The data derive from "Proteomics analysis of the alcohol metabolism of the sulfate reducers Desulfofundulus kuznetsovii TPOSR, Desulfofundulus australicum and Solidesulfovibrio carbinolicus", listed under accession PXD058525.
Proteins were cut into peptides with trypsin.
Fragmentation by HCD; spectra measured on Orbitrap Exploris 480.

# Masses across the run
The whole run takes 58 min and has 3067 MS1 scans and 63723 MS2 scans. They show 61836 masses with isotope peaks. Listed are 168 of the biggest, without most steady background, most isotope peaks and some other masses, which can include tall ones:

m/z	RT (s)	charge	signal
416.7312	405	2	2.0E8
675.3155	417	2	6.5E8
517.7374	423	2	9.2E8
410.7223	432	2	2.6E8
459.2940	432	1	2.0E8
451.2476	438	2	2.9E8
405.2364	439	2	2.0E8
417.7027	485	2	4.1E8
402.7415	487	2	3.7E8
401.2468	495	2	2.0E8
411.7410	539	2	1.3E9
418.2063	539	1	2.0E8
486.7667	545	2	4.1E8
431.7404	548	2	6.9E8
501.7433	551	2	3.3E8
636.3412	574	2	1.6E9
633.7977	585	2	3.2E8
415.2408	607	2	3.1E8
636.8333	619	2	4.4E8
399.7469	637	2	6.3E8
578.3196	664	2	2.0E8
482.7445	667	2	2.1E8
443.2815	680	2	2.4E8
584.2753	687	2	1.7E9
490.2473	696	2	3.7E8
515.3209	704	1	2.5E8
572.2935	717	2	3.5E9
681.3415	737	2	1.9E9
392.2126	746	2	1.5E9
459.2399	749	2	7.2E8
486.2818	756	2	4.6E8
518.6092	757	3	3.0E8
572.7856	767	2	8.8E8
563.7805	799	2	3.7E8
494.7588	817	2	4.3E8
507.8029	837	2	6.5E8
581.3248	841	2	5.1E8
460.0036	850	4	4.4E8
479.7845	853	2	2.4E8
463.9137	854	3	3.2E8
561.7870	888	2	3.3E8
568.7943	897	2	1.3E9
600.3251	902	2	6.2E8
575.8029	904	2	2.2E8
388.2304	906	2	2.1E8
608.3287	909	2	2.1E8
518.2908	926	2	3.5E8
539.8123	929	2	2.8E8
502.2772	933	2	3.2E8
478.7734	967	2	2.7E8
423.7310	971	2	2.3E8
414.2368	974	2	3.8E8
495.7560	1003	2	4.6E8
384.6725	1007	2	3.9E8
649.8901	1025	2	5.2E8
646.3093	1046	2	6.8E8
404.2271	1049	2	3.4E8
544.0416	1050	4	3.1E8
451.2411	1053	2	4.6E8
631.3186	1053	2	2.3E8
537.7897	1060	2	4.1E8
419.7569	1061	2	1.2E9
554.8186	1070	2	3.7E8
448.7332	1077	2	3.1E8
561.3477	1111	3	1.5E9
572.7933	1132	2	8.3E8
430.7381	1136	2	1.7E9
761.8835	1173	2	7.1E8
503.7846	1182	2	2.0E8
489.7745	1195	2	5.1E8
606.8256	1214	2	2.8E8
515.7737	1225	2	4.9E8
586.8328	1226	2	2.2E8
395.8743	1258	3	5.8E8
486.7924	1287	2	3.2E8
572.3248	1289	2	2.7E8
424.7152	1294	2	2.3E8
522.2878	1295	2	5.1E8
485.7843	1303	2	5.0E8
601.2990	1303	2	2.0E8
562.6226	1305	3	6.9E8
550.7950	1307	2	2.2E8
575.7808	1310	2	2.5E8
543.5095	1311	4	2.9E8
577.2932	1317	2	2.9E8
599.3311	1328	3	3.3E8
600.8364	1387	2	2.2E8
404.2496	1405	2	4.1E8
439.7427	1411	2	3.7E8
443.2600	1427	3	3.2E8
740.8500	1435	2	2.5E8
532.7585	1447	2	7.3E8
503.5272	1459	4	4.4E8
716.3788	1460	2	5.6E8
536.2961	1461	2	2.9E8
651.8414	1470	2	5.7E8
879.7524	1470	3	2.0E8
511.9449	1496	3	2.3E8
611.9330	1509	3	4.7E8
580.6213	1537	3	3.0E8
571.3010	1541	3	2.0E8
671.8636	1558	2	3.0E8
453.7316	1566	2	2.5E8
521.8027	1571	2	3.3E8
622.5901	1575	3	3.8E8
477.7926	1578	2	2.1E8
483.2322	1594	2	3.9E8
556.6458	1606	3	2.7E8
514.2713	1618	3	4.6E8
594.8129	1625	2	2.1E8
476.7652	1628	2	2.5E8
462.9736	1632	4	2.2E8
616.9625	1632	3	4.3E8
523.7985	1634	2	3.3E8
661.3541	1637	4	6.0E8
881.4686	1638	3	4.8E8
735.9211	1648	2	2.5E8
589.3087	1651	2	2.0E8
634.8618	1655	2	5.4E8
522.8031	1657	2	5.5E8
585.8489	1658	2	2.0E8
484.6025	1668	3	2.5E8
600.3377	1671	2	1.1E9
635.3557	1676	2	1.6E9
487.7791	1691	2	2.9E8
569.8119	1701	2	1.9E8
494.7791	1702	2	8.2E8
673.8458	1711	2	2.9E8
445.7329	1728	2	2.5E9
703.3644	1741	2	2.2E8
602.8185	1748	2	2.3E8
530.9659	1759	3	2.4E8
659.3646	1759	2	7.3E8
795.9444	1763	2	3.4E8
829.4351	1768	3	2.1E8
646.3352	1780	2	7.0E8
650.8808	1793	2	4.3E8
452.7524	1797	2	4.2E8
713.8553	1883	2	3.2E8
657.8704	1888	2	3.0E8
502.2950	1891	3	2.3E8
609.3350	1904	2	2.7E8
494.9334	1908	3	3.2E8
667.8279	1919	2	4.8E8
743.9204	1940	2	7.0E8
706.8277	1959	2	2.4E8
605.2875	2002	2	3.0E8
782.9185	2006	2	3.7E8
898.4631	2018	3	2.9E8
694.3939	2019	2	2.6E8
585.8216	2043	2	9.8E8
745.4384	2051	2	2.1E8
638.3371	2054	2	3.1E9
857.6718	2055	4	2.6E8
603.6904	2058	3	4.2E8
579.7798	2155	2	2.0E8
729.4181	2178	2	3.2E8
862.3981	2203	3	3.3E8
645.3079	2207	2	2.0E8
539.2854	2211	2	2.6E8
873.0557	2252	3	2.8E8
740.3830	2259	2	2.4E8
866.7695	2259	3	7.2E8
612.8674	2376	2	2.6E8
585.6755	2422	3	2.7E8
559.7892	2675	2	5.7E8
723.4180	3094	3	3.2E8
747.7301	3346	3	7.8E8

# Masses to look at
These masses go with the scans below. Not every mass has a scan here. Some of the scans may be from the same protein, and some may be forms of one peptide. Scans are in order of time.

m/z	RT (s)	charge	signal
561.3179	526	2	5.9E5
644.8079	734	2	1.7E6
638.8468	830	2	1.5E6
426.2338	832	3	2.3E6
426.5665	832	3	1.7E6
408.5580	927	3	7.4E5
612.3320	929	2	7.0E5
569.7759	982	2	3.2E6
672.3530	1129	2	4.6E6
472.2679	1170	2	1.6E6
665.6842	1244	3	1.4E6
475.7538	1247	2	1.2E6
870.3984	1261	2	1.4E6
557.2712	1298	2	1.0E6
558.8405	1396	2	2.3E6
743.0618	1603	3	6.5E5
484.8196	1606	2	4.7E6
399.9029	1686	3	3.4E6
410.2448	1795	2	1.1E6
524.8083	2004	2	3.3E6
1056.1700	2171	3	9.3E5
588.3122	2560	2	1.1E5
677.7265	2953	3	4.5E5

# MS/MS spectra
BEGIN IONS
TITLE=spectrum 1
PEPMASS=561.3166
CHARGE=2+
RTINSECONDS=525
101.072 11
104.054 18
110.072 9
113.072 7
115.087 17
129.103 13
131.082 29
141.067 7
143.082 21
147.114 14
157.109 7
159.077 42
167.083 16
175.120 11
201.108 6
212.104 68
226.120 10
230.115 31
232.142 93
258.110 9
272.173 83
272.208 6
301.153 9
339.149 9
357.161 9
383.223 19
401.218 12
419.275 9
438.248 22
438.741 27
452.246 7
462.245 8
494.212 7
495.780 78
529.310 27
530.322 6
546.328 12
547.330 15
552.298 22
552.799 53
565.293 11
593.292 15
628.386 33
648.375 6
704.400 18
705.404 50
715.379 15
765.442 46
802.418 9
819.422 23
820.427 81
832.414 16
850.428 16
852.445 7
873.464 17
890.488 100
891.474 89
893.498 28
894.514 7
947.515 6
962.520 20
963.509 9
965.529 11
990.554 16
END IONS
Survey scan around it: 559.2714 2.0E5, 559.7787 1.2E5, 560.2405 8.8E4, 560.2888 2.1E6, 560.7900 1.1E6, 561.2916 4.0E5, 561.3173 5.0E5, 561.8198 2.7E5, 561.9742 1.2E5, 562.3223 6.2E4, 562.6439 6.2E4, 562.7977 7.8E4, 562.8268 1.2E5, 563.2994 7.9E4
Proposed sequence: RIHPTVADGR (confidence 80%)
Peak identities: 110.072: H immonium; 157.109: y1-H2O; 175.120: y1; 232.142: y2; 301.153: y6-NH3++; 552.799: prec-NH3++; 715.379: y7; 852.445: y8; 873.464: b8-NH3; 890.488: b8; 947.515: b9; 965.529: y9
Likely co-fragmented peptide: ASAADGTGATAVK [z=2] - 147.114: y1; 159.077: b2; 230.115: b3; 546.328: y6; 704.400: y8; 819.422: y9

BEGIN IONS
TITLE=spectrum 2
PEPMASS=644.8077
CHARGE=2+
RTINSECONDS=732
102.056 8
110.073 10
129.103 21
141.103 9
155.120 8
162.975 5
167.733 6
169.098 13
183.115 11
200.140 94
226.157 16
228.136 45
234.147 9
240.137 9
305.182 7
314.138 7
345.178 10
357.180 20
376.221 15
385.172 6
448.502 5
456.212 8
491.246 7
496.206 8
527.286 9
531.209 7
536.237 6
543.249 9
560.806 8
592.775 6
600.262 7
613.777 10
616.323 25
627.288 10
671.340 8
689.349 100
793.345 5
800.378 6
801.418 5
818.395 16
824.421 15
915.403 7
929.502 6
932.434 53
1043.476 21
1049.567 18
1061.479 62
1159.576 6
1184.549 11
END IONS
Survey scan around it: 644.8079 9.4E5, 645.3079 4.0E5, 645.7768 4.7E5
Proposed sequence: NLENEPTDAASK (confidence 99%)
Peak identities: 102.056: E immonium; 129.103: y1-H2O; 200.140: a2; 228.136: b2; 234.147: y2; 305.182: y3; 314.138: internal PTD; 345.178: y7++; 357.180: b3; 376.221: y4; 385.172: internal PTDA; 456.212: internal PTDAA; 491.246: y5; 600.262: b5; 671.340: y7-H2O; 689.349: y7; 800.378: y8-H2O; 818.395: y8; 915.403: y9-NH3; 932.434: y9; 1043.476: y10-H2O; 1061.479: y10

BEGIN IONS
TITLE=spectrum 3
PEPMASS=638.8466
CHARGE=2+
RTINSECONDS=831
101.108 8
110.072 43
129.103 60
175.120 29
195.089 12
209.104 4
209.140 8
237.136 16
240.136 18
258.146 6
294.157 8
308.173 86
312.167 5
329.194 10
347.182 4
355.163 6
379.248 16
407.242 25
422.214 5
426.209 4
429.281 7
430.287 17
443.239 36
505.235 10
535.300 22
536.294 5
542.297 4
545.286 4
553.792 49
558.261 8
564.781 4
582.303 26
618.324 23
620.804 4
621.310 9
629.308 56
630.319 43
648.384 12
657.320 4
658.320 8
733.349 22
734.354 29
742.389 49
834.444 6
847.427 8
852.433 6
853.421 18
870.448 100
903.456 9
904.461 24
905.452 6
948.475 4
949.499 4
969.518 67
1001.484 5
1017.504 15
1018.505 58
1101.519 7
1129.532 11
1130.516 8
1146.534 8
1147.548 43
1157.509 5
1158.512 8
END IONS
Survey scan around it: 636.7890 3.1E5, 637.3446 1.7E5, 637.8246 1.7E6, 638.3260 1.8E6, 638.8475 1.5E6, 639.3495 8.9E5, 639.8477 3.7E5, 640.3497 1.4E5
Proposed sequence: IGHVQIADNPGR (confidence 99%)
Peak identities: 110.072: H immonium; 175.120: y1; 195.089: internal GH; 209.140: internal HV-CO; 237.136: internal HV; 294.157: internal GHV; 308.173: b3; 312.167: y3-NH3; 329.194: y3; 379.248: a4; 407.242: b4; 422.214: internal GHVQ; 426.209: y4-NH3; 443.239: y4; 535.300: b5; 553.792: y10++; 558.261: y5; 582.303: y11++; 629.308: y6; 648.384: b6; 742.389: y7; 834.444: b8; 852.433: y8-H2O; 853.421: y8-NH3; 870.448: y8; 969.518: y9

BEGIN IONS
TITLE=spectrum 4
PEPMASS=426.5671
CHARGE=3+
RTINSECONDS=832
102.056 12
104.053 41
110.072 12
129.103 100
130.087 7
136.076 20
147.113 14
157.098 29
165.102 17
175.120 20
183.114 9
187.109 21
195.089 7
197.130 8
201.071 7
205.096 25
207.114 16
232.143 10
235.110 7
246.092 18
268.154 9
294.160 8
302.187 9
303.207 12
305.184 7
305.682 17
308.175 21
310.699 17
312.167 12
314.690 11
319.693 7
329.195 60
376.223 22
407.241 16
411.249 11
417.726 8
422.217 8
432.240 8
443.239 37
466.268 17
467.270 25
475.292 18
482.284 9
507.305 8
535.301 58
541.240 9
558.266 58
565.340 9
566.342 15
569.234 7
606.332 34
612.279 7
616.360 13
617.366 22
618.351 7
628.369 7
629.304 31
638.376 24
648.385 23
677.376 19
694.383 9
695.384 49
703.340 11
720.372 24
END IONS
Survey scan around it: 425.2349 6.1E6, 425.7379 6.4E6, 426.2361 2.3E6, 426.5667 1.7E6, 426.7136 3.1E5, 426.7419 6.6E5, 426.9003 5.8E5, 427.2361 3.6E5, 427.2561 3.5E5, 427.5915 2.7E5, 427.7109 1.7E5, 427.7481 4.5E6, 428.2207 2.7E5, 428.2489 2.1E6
Proposed sequence: IGHVQIADNPGR at M+1 (confidence 99%)
Peak identities: 110.072: H immonium; 165.102: y3++; 175.120: y1; 232.143: y2; 268.154: b5++; 294.160: internal GHV; 308.175: b3; 312.167: y3-NH3; 329.195: y3; 407.241: b4; 417.726: b8++; 422.217: internal GHVQ; 443.239: y4; 507.305: a5; 535.301: b5; 541.240: y5-NH3; 558.266: y5; 612.279: y6-NH3; 629.304: y6; 648.385: b6

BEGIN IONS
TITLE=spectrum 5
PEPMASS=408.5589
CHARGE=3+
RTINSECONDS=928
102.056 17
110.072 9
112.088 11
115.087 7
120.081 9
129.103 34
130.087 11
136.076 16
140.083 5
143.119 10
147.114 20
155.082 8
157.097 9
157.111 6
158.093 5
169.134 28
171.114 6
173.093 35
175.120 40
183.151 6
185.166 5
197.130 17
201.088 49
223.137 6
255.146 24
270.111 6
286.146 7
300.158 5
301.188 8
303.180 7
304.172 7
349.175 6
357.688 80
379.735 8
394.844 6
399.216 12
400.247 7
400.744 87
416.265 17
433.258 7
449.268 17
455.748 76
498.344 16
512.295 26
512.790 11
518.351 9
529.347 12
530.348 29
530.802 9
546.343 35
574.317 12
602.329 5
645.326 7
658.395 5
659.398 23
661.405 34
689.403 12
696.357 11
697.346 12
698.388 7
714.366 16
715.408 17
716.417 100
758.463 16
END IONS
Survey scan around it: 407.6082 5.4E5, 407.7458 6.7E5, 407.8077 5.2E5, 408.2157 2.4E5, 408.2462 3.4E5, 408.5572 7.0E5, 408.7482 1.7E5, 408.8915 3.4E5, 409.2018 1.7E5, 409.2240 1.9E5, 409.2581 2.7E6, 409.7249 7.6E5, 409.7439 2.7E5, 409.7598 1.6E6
Proposed sequence: AELPVPGDNRR (confidence 98%)
Peak identities: 102.056: E immonium; 112.088: R-NH3 immonium; 158.093: y1-NH3; 173.093: a2; 175.120: y1; 201.088: b2; 223.137: y3++; 270.111: internal PGD; 300.158: y5-H2O++; 349.175: y6-NH3++; 357.688: y6++; 455.748: y8++; 512.295: y9++; 696.357: y6-H2O; 697.346: y6-NH3; 714.366: y6
Likely co-fragmented peptide: VGELIQR [z=2] - 157.097: b2; 303.180: y2; 416.265: y3; 529.347: y4; 658.395: y5; 715.408: y6

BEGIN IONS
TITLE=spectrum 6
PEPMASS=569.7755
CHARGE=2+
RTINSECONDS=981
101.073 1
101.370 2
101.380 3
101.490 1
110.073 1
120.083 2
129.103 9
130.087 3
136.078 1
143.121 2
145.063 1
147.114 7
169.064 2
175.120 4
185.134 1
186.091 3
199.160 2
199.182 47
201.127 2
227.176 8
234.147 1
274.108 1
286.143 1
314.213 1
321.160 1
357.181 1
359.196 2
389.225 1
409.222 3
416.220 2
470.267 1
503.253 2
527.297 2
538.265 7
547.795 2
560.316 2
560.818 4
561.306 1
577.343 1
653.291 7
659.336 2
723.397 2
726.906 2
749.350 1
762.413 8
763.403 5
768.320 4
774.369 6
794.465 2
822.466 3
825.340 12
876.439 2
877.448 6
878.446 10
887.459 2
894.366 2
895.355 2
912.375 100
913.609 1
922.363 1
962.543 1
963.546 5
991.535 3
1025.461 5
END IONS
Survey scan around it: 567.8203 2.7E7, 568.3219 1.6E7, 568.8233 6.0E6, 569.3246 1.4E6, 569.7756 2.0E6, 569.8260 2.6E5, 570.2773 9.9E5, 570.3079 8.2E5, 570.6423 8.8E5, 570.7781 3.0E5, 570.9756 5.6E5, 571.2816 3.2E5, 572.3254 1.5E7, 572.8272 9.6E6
Proposed sequence: LISGDDEAYR (confidence 99%)
Peak identities: 136.078: Y immonium; 145.063: internal SG; 175.120: y1; 199.182: a2; 227.176: b2; 314.213: b3; 321.160: y2-NH3; 409.222: y3; 538.265: y4; 653.291: y5; 768.320: y6; 825.340: y7; 894.366: y8-H2O; 895.355: y8-NH3; 912.375: y8; 1025.461: y9

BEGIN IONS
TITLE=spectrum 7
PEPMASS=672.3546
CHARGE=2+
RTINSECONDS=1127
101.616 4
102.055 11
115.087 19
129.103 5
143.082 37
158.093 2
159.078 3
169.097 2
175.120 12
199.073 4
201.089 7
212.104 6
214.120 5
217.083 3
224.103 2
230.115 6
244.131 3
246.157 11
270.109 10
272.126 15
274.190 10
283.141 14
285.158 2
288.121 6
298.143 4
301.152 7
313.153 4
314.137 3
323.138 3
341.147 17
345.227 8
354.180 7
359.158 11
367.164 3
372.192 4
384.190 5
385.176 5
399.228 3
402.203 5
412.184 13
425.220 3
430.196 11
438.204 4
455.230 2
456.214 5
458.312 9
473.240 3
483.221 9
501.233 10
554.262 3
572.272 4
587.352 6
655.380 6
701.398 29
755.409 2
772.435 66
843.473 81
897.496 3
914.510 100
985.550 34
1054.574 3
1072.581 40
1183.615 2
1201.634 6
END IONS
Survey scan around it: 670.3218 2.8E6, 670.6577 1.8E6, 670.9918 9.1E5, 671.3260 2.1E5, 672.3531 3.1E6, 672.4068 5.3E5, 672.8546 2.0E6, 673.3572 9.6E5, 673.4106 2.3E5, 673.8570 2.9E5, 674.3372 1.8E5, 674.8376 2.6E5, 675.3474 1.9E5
Proposed sequence: AAESAAAANELVAR (confidence 99%)
Peak identities: 102.055: E immonium; 115.087: a2; 143.082: b2; 158.093: y1-NH3; 159.078: internal SA; 175.120: y1; 199.073: internal ES-H2O; 201.089: internal AE; 212.104: internal SAA-H2O; 214.120: internal AAA; 217.083: internal ES; 230.115: internal SAA; 244.131: a3; 246.157: y2; 270.109: internal AES-H2O; 272.126: b3; 285.158: internal AAAA; 288.121: internal AES; 301.152: internal SAAA; 341.147: b4-H2O; 345.227: y3; 359.158: b4; 402.203: a5; 412.184: b5-H2O; 430.196: b5; 458.312: y4; 473.240: a6; 483.221: b6-H2O; 501.233: b6; 554.262: b7-H2O; 572.272: b7; 587.352: y5; 701.398: y6; 755.409: y7-NH3; 772.435: y7; 843.473: y8; 914.510: y9; 985.550: y10; 1054.574: y11-H2O; 1072.581: y11; 1183.615: y12-H2O; 1201.634: y12

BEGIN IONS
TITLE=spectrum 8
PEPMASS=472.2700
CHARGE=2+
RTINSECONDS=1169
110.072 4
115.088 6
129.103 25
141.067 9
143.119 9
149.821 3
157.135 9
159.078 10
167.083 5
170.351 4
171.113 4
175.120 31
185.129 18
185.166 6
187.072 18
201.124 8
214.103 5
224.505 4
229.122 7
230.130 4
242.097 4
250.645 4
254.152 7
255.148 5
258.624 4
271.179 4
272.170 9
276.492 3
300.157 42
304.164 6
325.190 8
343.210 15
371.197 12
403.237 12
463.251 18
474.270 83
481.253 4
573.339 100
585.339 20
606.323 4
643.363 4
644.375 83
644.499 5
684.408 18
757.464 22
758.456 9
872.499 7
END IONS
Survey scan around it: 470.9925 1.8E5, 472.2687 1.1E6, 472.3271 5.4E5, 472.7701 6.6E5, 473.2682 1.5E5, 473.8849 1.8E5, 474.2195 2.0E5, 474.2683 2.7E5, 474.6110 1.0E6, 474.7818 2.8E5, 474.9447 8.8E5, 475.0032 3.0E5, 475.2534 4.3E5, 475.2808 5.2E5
Proposed sequence: ADLAVAVER (confidence 99%)
Peak identities: 143.119: internal AV-CO; 157.135: internal LA-CO; 159.078: a2; 171.113: internal AV; 175.120: y1; 185.129: internal LA; 187.072: b2; 229.122: y4-NH3++; 300.157: b3; 304.164: y2; 371.197: b4; 403.237: y3; 474.270: y4; 573.339: y5; 644.375: y6; 757.464: y7; 872.499: y8

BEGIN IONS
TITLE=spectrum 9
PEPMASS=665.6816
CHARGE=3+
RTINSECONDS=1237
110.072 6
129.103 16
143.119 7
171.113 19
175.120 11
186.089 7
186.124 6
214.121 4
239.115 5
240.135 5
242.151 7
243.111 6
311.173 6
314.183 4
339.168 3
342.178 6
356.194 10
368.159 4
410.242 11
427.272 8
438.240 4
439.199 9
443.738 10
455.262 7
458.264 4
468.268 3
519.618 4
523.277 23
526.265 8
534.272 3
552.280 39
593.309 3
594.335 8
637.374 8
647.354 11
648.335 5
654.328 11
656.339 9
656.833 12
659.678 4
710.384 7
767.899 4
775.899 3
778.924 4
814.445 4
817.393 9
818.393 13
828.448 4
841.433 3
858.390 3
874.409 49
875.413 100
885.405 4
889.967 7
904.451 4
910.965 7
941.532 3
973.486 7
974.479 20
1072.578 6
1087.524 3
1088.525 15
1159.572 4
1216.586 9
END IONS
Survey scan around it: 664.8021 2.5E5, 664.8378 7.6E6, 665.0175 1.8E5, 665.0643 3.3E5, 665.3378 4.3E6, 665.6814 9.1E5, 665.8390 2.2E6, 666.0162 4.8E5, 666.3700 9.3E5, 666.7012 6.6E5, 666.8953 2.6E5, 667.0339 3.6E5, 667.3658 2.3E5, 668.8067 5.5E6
Proposed sequence: GIAADPARVEEFRDGVHR (confidence 55%)
Peak identities: 110.072: H immonium; 143.119: a2; 171.113: b2; 175.120: y1; 242.151: b3; 443.738: y7++; 468.268: y4; 659.678: prec-H2O+++; 775.899: y13-NH3++; 904.451: y16-NH3++; 910.965: b17++
Likely co-fragmented peptide: LGANVGYQSYTR [z=2] - 356.194: b4; 455.262: b5; 526.265: y4; 654.328: y5; 874.409: y7; 1087.524: y9

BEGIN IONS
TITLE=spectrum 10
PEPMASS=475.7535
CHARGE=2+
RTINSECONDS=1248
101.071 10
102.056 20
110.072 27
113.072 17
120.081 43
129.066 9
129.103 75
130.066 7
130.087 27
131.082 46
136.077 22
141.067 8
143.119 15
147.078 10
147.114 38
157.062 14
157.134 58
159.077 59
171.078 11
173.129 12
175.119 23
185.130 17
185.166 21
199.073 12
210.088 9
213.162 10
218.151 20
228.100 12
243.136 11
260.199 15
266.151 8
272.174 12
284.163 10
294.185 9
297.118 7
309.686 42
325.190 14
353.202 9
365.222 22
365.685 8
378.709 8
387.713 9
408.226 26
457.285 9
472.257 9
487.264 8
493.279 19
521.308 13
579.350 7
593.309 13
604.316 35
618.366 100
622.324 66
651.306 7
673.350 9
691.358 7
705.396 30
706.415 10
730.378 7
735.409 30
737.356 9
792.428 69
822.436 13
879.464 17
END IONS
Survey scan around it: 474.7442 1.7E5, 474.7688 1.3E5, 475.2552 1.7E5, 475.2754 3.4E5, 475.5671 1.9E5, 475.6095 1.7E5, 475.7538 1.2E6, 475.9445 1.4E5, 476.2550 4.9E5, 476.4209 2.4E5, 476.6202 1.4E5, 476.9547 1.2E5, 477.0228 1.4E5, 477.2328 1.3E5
Proposed sequence: ASSSPLNFK (confidence 99%)
Peak identities: 120.081: F immonium; 129.103: y1-H2O; 130.087: y1-NH3; 131.082: a2; 141.067: b2-H2O; 147.114: y1; 159.077: b2; 228.100: b3-H2O; 294.185: y2; 309.686: y5++; 325.190: internal PLN; 353.202: y6++; 387.713: y7-H2O++; 408.226: y3; 472.257: internal PLNF; 521.308: y4; 618.366: y5; 705.396: y6; 792.428: y7; 879.464: y8
Likely co-fragmented peptide: ESIEQFAK [z=2] - 218.151: y2; 365.222: y3; 493.279: y4; 622.324: y5; 735.409: y6; 822.436: y7

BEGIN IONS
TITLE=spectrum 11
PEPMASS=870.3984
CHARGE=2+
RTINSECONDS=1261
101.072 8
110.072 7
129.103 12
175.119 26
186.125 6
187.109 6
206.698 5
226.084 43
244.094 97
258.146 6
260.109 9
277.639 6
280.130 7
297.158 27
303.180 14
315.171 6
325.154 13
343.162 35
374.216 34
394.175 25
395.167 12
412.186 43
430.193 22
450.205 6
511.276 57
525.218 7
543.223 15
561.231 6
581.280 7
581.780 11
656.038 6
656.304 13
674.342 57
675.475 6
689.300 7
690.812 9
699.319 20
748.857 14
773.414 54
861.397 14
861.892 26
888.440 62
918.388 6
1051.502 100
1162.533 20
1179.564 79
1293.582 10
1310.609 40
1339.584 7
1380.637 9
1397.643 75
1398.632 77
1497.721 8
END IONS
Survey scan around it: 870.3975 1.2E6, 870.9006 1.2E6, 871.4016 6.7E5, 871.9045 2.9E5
Proposed sequence: ENVSMQYDVYHAQR (confidence 99%)
Peak identities: 101.072: Q immonium; 110.072: H immonium; 175.119: y1; 187.109: internal VS; 226.084: b2-H2O; 244.094: b2; 260.109: internal MQ; 303.180: y2; 315.171: a3; 325.154: b3-H2O; 343.162: b3; 374.216: y3; 412.186: b4-H2O; 430.193: b4; 511.276: y4; 543.223: b5-H2O; 561.231: b5; 581.280: y9-H2O++; 581.780: y9-NH3++; 674.342: y5; 689.300: b6; 690.812: y11-NH3++; 699.319: y11++; 748.857: y12++; 773.414: y6; 861.397: prec-H2O++; 861.892: prec-NH3++; 888.440: y7; 1051.502: y8; 1162.533: y9-NH3; 1179.564: y9; 1293.582: y10-NH3; 1310.609: y10; 1397.643: y11

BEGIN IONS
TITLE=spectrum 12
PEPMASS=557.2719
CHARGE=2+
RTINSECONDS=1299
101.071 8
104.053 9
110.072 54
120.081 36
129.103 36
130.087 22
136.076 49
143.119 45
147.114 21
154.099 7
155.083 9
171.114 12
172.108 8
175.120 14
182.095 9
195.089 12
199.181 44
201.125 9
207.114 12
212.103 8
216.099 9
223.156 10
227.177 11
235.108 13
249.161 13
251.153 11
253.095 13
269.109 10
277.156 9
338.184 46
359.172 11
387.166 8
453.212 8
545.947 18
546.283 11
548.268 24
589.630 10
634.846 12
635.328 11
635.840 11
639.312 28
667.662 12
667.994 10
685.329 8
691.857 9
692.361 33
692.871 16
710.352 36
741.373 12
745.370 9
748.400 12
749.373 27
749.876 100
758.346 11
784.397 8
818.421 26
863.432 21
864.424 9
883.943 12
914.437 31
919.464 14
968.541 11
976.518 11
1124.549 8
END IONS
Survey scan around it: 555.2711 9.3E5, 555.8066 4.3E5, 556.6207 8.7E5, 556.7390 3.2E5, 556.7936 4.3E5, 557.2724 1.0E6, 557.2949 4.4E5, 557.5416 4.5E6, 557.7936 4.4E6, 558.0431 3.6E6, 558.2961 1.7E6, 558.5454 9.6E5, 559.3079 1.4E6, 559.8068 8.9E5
Proposed sequence: QAGFASVDYR (confidence 99%)
Peak identities: 101.071: a1; 120.081: F immonium; 136.076: Y immonium; 172.108: a2; 175.120: y1; 182.095: b2-H2O; 338.184: y2; 387.166: b4-NH3; 453.212: y3; 548.268: prec-H2O++; 639.312: y5; 710.352: y6; 758.346: b8-H2O; 914.437: y8

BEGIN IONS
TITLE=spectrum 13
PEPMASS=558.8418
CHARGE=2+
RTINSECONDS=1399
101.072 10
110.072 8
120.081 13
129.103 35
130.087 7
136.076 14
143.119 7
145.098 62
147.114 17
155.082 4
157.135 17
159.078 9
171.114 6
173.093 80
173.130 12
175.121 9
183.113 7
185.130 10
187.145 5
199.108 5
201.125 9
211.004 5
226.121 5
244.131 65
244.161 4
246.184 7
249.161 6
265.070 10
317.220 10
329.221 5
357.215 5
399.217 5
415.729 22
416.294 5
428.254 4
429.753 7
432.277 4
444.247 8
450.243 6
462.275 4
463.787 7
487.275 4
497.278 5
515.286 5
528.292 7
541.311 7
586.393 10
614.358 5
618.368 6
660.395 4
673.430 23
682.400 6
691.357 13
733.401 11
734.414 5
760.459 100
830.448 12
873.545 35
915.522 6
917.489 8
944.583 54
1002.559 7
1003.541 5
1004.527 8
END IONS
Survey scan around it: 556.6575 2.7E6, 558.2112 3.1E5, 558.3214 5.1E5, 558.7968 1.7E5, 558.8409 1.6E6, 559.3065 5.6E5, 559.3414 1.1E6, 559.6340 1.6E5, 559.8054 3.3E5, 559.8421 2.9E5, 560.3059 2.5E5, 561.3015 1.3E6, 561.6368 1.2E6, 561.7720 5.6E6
Proposed sequence: TAALSSGLVAVK (confidence 99%)
Peak identities: 129.103: y1-H2O; 130.087: y1-NH3; 143.119: internal GL-CO; 145.098: a2; 147.114: y1; 155.082: b2-H2O; 157.135: internal AL-CO; 171.114: internal GL; 173.093: b2; 185.130: internal AL; 226.121: b3-H2O; 244.131: b3; 246.184: y2; 317.220: y3; 329.221: a4; 357.215: b4; 416.294: y4; 444.247: b5; 463.787: y10-H2O++; 586.393: y6; 673.430: y7; 760.459: y8; 873.545: y9; 944.583: y10
Likely co-fragmented peptide: LSSPDGVAMIK [z=2] - 201.125: b2; 462.275: y4; 618.368: y6; 733.401: y7; 830.448: y8

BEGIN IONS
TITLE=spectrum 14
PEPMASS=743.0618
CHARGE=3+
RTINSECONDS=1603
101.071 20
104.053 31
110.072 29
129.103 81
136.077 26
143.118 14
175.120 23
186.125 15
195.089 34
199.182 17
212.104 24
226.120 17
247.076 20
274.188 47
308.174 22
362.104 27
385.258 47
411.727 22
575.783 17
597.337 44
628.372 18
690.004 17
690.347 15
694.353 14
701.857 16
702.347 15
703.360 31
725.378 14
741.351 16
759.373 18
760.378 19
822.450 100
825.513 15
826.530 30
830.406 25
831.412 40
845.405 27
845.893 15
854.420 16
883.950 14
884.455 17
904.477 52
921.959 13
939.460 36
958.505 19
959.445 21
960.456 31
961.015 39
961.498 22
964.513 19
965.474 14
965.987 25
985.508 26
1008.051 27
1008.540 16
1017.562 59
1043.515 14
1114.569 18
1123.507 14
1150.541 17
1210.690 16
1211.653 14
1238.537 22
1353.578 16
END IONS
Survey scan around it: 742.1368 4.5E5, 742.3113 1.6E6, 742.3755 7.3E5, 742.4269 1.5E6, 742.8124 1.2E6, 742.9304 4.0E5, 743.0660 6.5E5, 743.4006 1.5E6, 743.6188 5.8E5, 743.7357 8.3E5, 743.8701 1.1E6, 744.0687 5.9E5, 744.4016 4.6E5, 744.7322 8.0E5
Proposed sequence: TAQWDKELAAKYPQPDPLR (confidence 90%)
Peak identities: 101.071: Q immonium; 136.077: Y immonium; 175.120: y1; 385.258: y3; 411.727: y7++; 597.337: y5; 694.353: b12-H2O++; 703.360: b12++; 822.450: y7; 921.959: b16++; 985.508: y8; 1043.515: b9; 1114.569: b10
Likely co-fragmented peptide: MDDYEAYNFSTK [z=2] - 247.076: b2; 362.104: b3; 759.373: y6; 830.406: y7; 959.445: y8

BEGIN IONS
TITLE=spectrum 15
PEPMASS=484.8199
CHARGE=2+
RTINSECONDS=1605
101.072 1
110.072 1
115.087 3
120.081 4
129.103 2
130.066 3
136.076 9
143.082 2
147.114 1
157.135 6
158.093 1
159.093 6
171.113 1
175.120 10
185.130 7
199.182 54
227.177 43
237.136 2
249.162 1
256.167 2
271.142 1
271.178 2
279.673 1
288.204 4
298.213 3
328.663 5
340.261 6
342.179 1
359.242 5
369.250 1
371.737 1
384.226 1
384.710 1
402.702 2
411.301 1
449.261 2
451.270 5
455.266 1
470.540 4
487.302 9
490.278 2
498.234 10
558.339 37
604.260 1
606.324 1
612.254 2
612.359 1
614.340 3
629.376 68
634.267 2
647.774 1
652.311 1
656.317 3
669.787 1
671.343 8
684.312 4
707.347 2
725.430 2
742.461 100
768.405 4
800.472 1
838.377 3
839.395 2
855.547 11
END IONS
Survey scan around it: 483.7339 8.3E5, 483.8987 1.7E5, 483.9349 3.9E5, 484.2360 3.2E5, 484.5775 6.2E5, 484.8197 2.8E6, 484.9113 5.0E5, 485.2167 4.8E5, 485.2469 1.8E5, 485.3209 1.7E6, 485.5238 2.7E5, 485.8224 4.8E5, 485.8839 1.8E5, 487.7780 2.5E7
Proposed sequence: LLLAAQAIR (confidence 99%)
Peak identities: 101.072: Q immonium; 115.087: internal AA-CO; 143.082: internal AA; 157.135: internal LA-CO; 158.093: y1-NH3; 175.120: y1; 185.130: internal LA; 199.182: a2; 227.177: b2; 256.167: internal LAA; 271.142: internal AAQ; 271.178: y2-NH3; 279.673: y5++; 288.204: y2; 298.213: internal LLA; 340.261: b3; 342.179: internal AAQA; 359.242: y3; 369.250: internal LLAA; 371.737: y7++; 384.226: internal LAAQ; 411.301: b4; 487.302: y4; 558.339: y5; 629.376: y6; 725.430: y7-NH3; 742.461: y7; 855.547: y8

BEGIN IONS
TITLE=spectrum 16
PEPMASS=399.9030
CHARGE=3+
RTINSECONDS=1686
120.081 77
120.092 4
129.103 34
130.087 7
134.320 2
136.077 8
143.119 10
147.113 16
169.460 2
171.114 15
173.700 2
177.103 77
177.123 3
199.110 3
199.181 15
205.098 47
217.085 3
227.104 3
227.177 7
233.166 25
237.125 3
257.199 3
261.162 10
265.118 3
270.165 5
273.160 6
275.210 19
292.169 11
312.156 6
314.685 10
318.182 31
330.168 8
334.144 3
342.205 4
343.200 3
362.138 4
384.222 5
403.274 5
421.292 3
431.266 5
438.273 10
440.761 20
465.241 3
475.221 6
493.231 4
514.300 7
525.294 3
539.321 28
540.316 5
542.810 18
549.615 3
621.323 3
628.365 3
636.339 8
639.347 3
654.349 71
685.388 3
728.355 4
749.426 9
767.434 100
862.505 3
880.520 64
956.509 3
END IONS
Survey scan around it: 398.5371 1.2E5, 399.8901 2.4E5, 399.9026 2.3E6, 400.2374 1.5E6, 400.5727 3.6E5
Proposed sequence: IGFLLDTYKK (confidence 99%)
Peak identities: 120.081: F immonium; 129.103: y1-H2O; 130.087: y1-NH3; 136.077: Y immonium; 143.119: a2; 147.113: y1; 171.114: b2; 177.103: internal GF-CO; 199.181: internal LL-CO; 205.098: internal GF; 217.085: internal DT; 227.177: internal LL; 237.125: internal TY-CO; 257.199: y2-H2O; 261.162: y4-H2O++; 265.118: internal TY; 270.165: y4++; 275.210: y2; 292.169: internal YK; 312.156: internal LDT-H2O; 318.182: b3; 330.168: internal LDT; 342.205: internal LLD; 343.200: y8+++; 384.222: y6++; 403.274: a4; 431.266: b4; 438.273: y3; 440.761: y7++; 493.231: internal LDTY; 514.300: y8++; 539.321: y4; 542.810: y9++; 636.339: y5-H2O; 654.349: y5; 749.426: y6-H2O; 767.434: y6; 862.505: y7-H2O; 880.520: y7

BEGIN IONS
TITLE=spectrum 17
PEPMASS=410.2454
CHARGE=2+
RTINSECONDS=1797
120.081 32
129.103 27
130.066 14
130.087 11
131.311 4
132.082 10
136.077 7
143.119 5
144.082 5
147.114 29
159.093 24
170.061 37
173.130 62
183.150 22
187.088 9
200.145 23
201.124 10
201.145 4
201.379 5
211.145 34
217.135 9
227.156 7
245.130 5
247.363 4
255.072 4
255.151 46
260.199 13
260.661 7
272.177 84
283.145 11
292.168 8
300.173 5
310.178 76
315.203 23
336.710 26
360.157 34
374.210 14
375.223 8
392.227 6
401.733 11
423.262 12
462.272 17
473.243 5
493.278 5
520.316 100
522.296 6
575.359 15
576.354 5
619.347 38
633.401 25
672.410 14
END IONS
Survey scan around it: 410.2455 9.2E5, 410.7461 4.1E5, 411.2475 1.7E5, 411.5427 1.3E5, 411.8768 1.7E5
Proposed sequence: FPLFPAK (confidence 99%)
Peak identities: 120.081: F immonium; 129.103: y1-H2O; 130.087: y1-NH3; 147.114: y1; 201.124: y2-NH3; 217.135: a2; 245.130: b2; 315.203: y3; 336.710: y6++; 401.733: prec-NH3++; 462.272: y4; 575.359: y5; 672.410: y6

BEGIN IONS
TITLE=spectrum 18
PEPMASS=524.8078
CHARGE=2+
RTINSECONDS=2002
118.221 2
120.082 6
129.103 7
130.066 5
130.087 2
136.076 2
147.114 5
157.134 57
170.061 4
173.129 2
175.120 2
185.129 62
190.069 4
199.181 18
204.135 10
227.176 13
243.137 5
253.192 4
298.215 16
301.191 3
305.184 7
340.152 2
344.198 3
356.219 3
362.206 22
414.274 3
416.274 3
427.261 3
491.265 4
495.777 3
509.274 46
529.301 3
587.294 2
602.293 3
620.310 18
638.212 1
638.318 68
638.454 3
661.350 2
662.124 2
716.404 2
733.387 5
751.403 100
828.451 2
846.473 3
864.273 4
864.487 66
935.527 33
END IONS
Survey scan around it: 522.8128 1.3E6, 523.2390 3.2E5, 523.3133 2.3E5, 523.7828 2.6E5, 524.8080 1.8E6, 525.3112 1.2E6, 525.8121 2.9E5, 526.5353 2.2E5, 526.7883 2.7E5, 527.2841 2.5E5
Proposed sequence: LAILEFGTGK (confidence 99%)
Peak identities: 120.082: F immonium; 129.103: y1-H2O; 130.087: y1-NH3; 147.114: y1; 157.134: a2; 185.129: b2; 199.181: internal IL-CO; 204.135: y2; 227.176: internal IL; 243.137: internal LE; 298.215: b3; 305.184: y3; 344.198: y4-H2O; 356.219: internal ILE; 362.206: y4; 427.261: internal AILE; 491.265: y5-H2O; 509.274: y5; 620.310: y6-H2O; 638.318: y6; 733.387: y7-H2O; 751.403: y7; 846.473: y8-H2O; 864.487: y8; 935.527: y9

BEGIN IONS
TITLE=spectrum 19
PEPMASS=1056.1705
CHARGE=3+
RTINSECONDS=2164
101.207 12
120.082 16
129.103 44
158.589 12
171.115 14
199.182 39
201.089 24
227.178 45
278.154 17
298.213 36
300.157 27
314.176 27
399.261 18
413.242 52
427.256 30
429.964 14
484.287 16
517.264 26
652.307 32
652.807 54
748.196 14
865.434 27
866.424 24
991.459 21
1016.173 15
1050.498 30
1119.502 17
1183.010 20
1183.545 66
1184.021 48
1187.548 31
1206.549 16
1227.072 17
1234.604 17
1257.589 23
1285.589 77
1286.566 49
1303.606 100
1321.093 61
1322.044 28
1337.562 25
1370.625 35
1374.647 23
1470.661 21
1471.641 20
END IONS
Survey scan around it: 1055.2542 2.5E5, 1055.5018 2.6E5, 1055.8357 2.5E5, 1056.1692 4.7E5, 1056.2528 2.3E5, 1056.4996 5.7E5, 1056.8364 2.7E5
Proposed sequence: none found

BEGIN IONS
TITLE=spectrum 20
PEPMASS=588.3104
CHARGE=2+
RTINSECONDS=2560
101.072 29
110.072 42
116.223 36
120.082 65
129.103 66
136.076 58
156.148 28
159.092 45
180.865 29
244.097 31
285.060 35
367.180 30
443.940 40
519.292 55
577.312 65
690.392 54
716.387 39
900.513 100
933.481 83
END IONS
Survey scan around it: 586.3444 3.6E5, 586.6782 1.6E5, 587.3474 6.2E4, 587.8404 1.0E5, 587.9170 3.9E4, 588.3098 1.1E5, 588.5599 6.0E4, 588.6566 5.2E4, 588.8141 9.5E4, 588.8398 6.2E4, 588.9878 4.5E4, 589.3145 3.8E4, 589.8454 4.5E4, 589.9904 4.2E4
Proposed sequence: not identified

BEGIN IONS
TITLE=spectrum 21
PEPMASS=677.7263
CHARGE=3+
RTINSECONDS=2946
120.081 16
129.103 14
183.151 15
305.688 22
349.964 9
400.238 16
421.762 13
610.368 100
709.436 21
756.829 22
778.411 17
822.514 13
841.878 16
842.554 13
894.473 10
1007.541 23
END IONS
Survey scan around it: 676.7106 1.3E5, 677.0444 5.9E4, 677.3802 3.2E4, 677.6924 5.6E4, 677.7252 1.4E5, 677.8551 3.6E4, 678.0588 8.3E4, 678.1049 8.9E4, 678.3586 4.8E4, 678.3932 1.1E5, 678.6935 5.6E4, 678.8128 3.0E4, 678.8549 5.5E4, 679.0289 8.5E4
Proposed sequence: TTPPDQLLTEILVPIGPAR (confidence 60%)
Peak identities: 305.688: y6++; 610.368: y6; 709.436: y7; 822.514: y8

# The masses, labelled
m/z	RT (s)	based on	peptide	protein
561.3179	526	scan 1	RIHPTVADGR (uncertain)	menG, if the peptide is right
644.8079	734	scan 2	NLENEPTDAASK	Chromosome partitioning protein ParB (A0A4P6HGQ4)
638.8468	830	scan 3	IGHVQIADNPGR	hyi
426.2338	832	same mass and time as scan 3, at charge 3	IGHVQIADNPGR	hyi
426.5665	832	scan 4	IGHVQIADNPGR at M+1	hyi
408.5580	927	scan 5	AELPVPGDNRR	menG
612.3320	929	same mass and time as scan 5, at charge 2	AELPVPGDNRR	menG
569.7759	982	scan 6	LISGDDEAYR	menG
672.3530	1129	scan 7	AAESAAAANELVAR	HAMP domain-containing protein (A0A4P6HPK5)
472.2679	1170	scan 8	ADLAVAVER	HAMP domain-containing protein (A0A4P6HPK5)
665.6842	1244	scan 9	GIAADPARVEEFRDGVHR (uncertain)	hyi, if the peptide is right
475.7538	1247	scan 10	ASSSPLNFK	Chromosome partitioning protein ParB (A0A4P6HGQ4)
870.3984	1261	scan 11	ENVSMQYDVYHAQR	hyi
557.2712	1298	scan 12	QAGFASVDYR	menG
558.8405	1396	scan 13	TAALSSGLVAVK	Chromosome partitioning protein ParB (A0A4P6HGQ4)
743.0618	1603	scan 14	TAQWDKELAAKYPQPDPLR	HAMP domain-containing protein (A0A4P6HPK5)
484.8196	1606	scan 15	LLLAAQAIR	HAMP domain-containing protein (A0A4P6HPK5)
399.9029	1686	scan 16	IGFLLDTYKK	HAMP domain-containing protein (A0A4P6HPK5)
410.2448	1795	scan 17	FPLFPAK	HAMP domain-containing protein (A0A4P6HPK5)
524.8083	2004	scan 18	LAILEFGTGK	menG
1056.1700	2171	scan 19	not assigned	-
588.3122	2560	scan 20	not assigned	-
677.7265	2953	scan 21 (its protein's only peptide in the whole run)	TTPPDQLLTEILVPIGPAR (uncertain)	AraC family transcriptional regulator (A0A4P6HMK0), if the peptide is right (rests on one peptide)

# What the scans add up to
- Scans 2, 10 and 13: 3 peptides of Chromosome partitioning protein ParB (C3Y92_02315, A0A4P6HGQ4, Solidesulfovibrio carbinolicus). These scans cover residues 7-18 and 31-51 of its 88 residues.
- Scans 3, 4 and 11: 2 peptides of Hydroxypyruvate isomerase (hyi, A0A4P6HYV1, Solidesulfovibrio carbinolicus). These scans cover residues 171-184 and 200-211 of its 261 residues. Scan 9 may belong here too.
- Scans 5, 6, 12 and 18: 4 peptides of Demethylmenaquinone methyltransferase (menG, A0A4P6HJ48, Solidesulfovibrio carbinolicus). These scans cover residues 2-12, 153-162, 184-193 and 214-223 of its 238 residues. Scan 1 may belong here too.
- Scans 7, 8, 14, 15, 16 and 17: 6 peptides of HAMP domain-containing protein (C3Y92_19105, A0A4P6HPK5, Solidesulfovibrio carbinolicus). These scans cover residues 3-9, 50-58, 60-68, 115-138 and 162-180 of its 387 residues.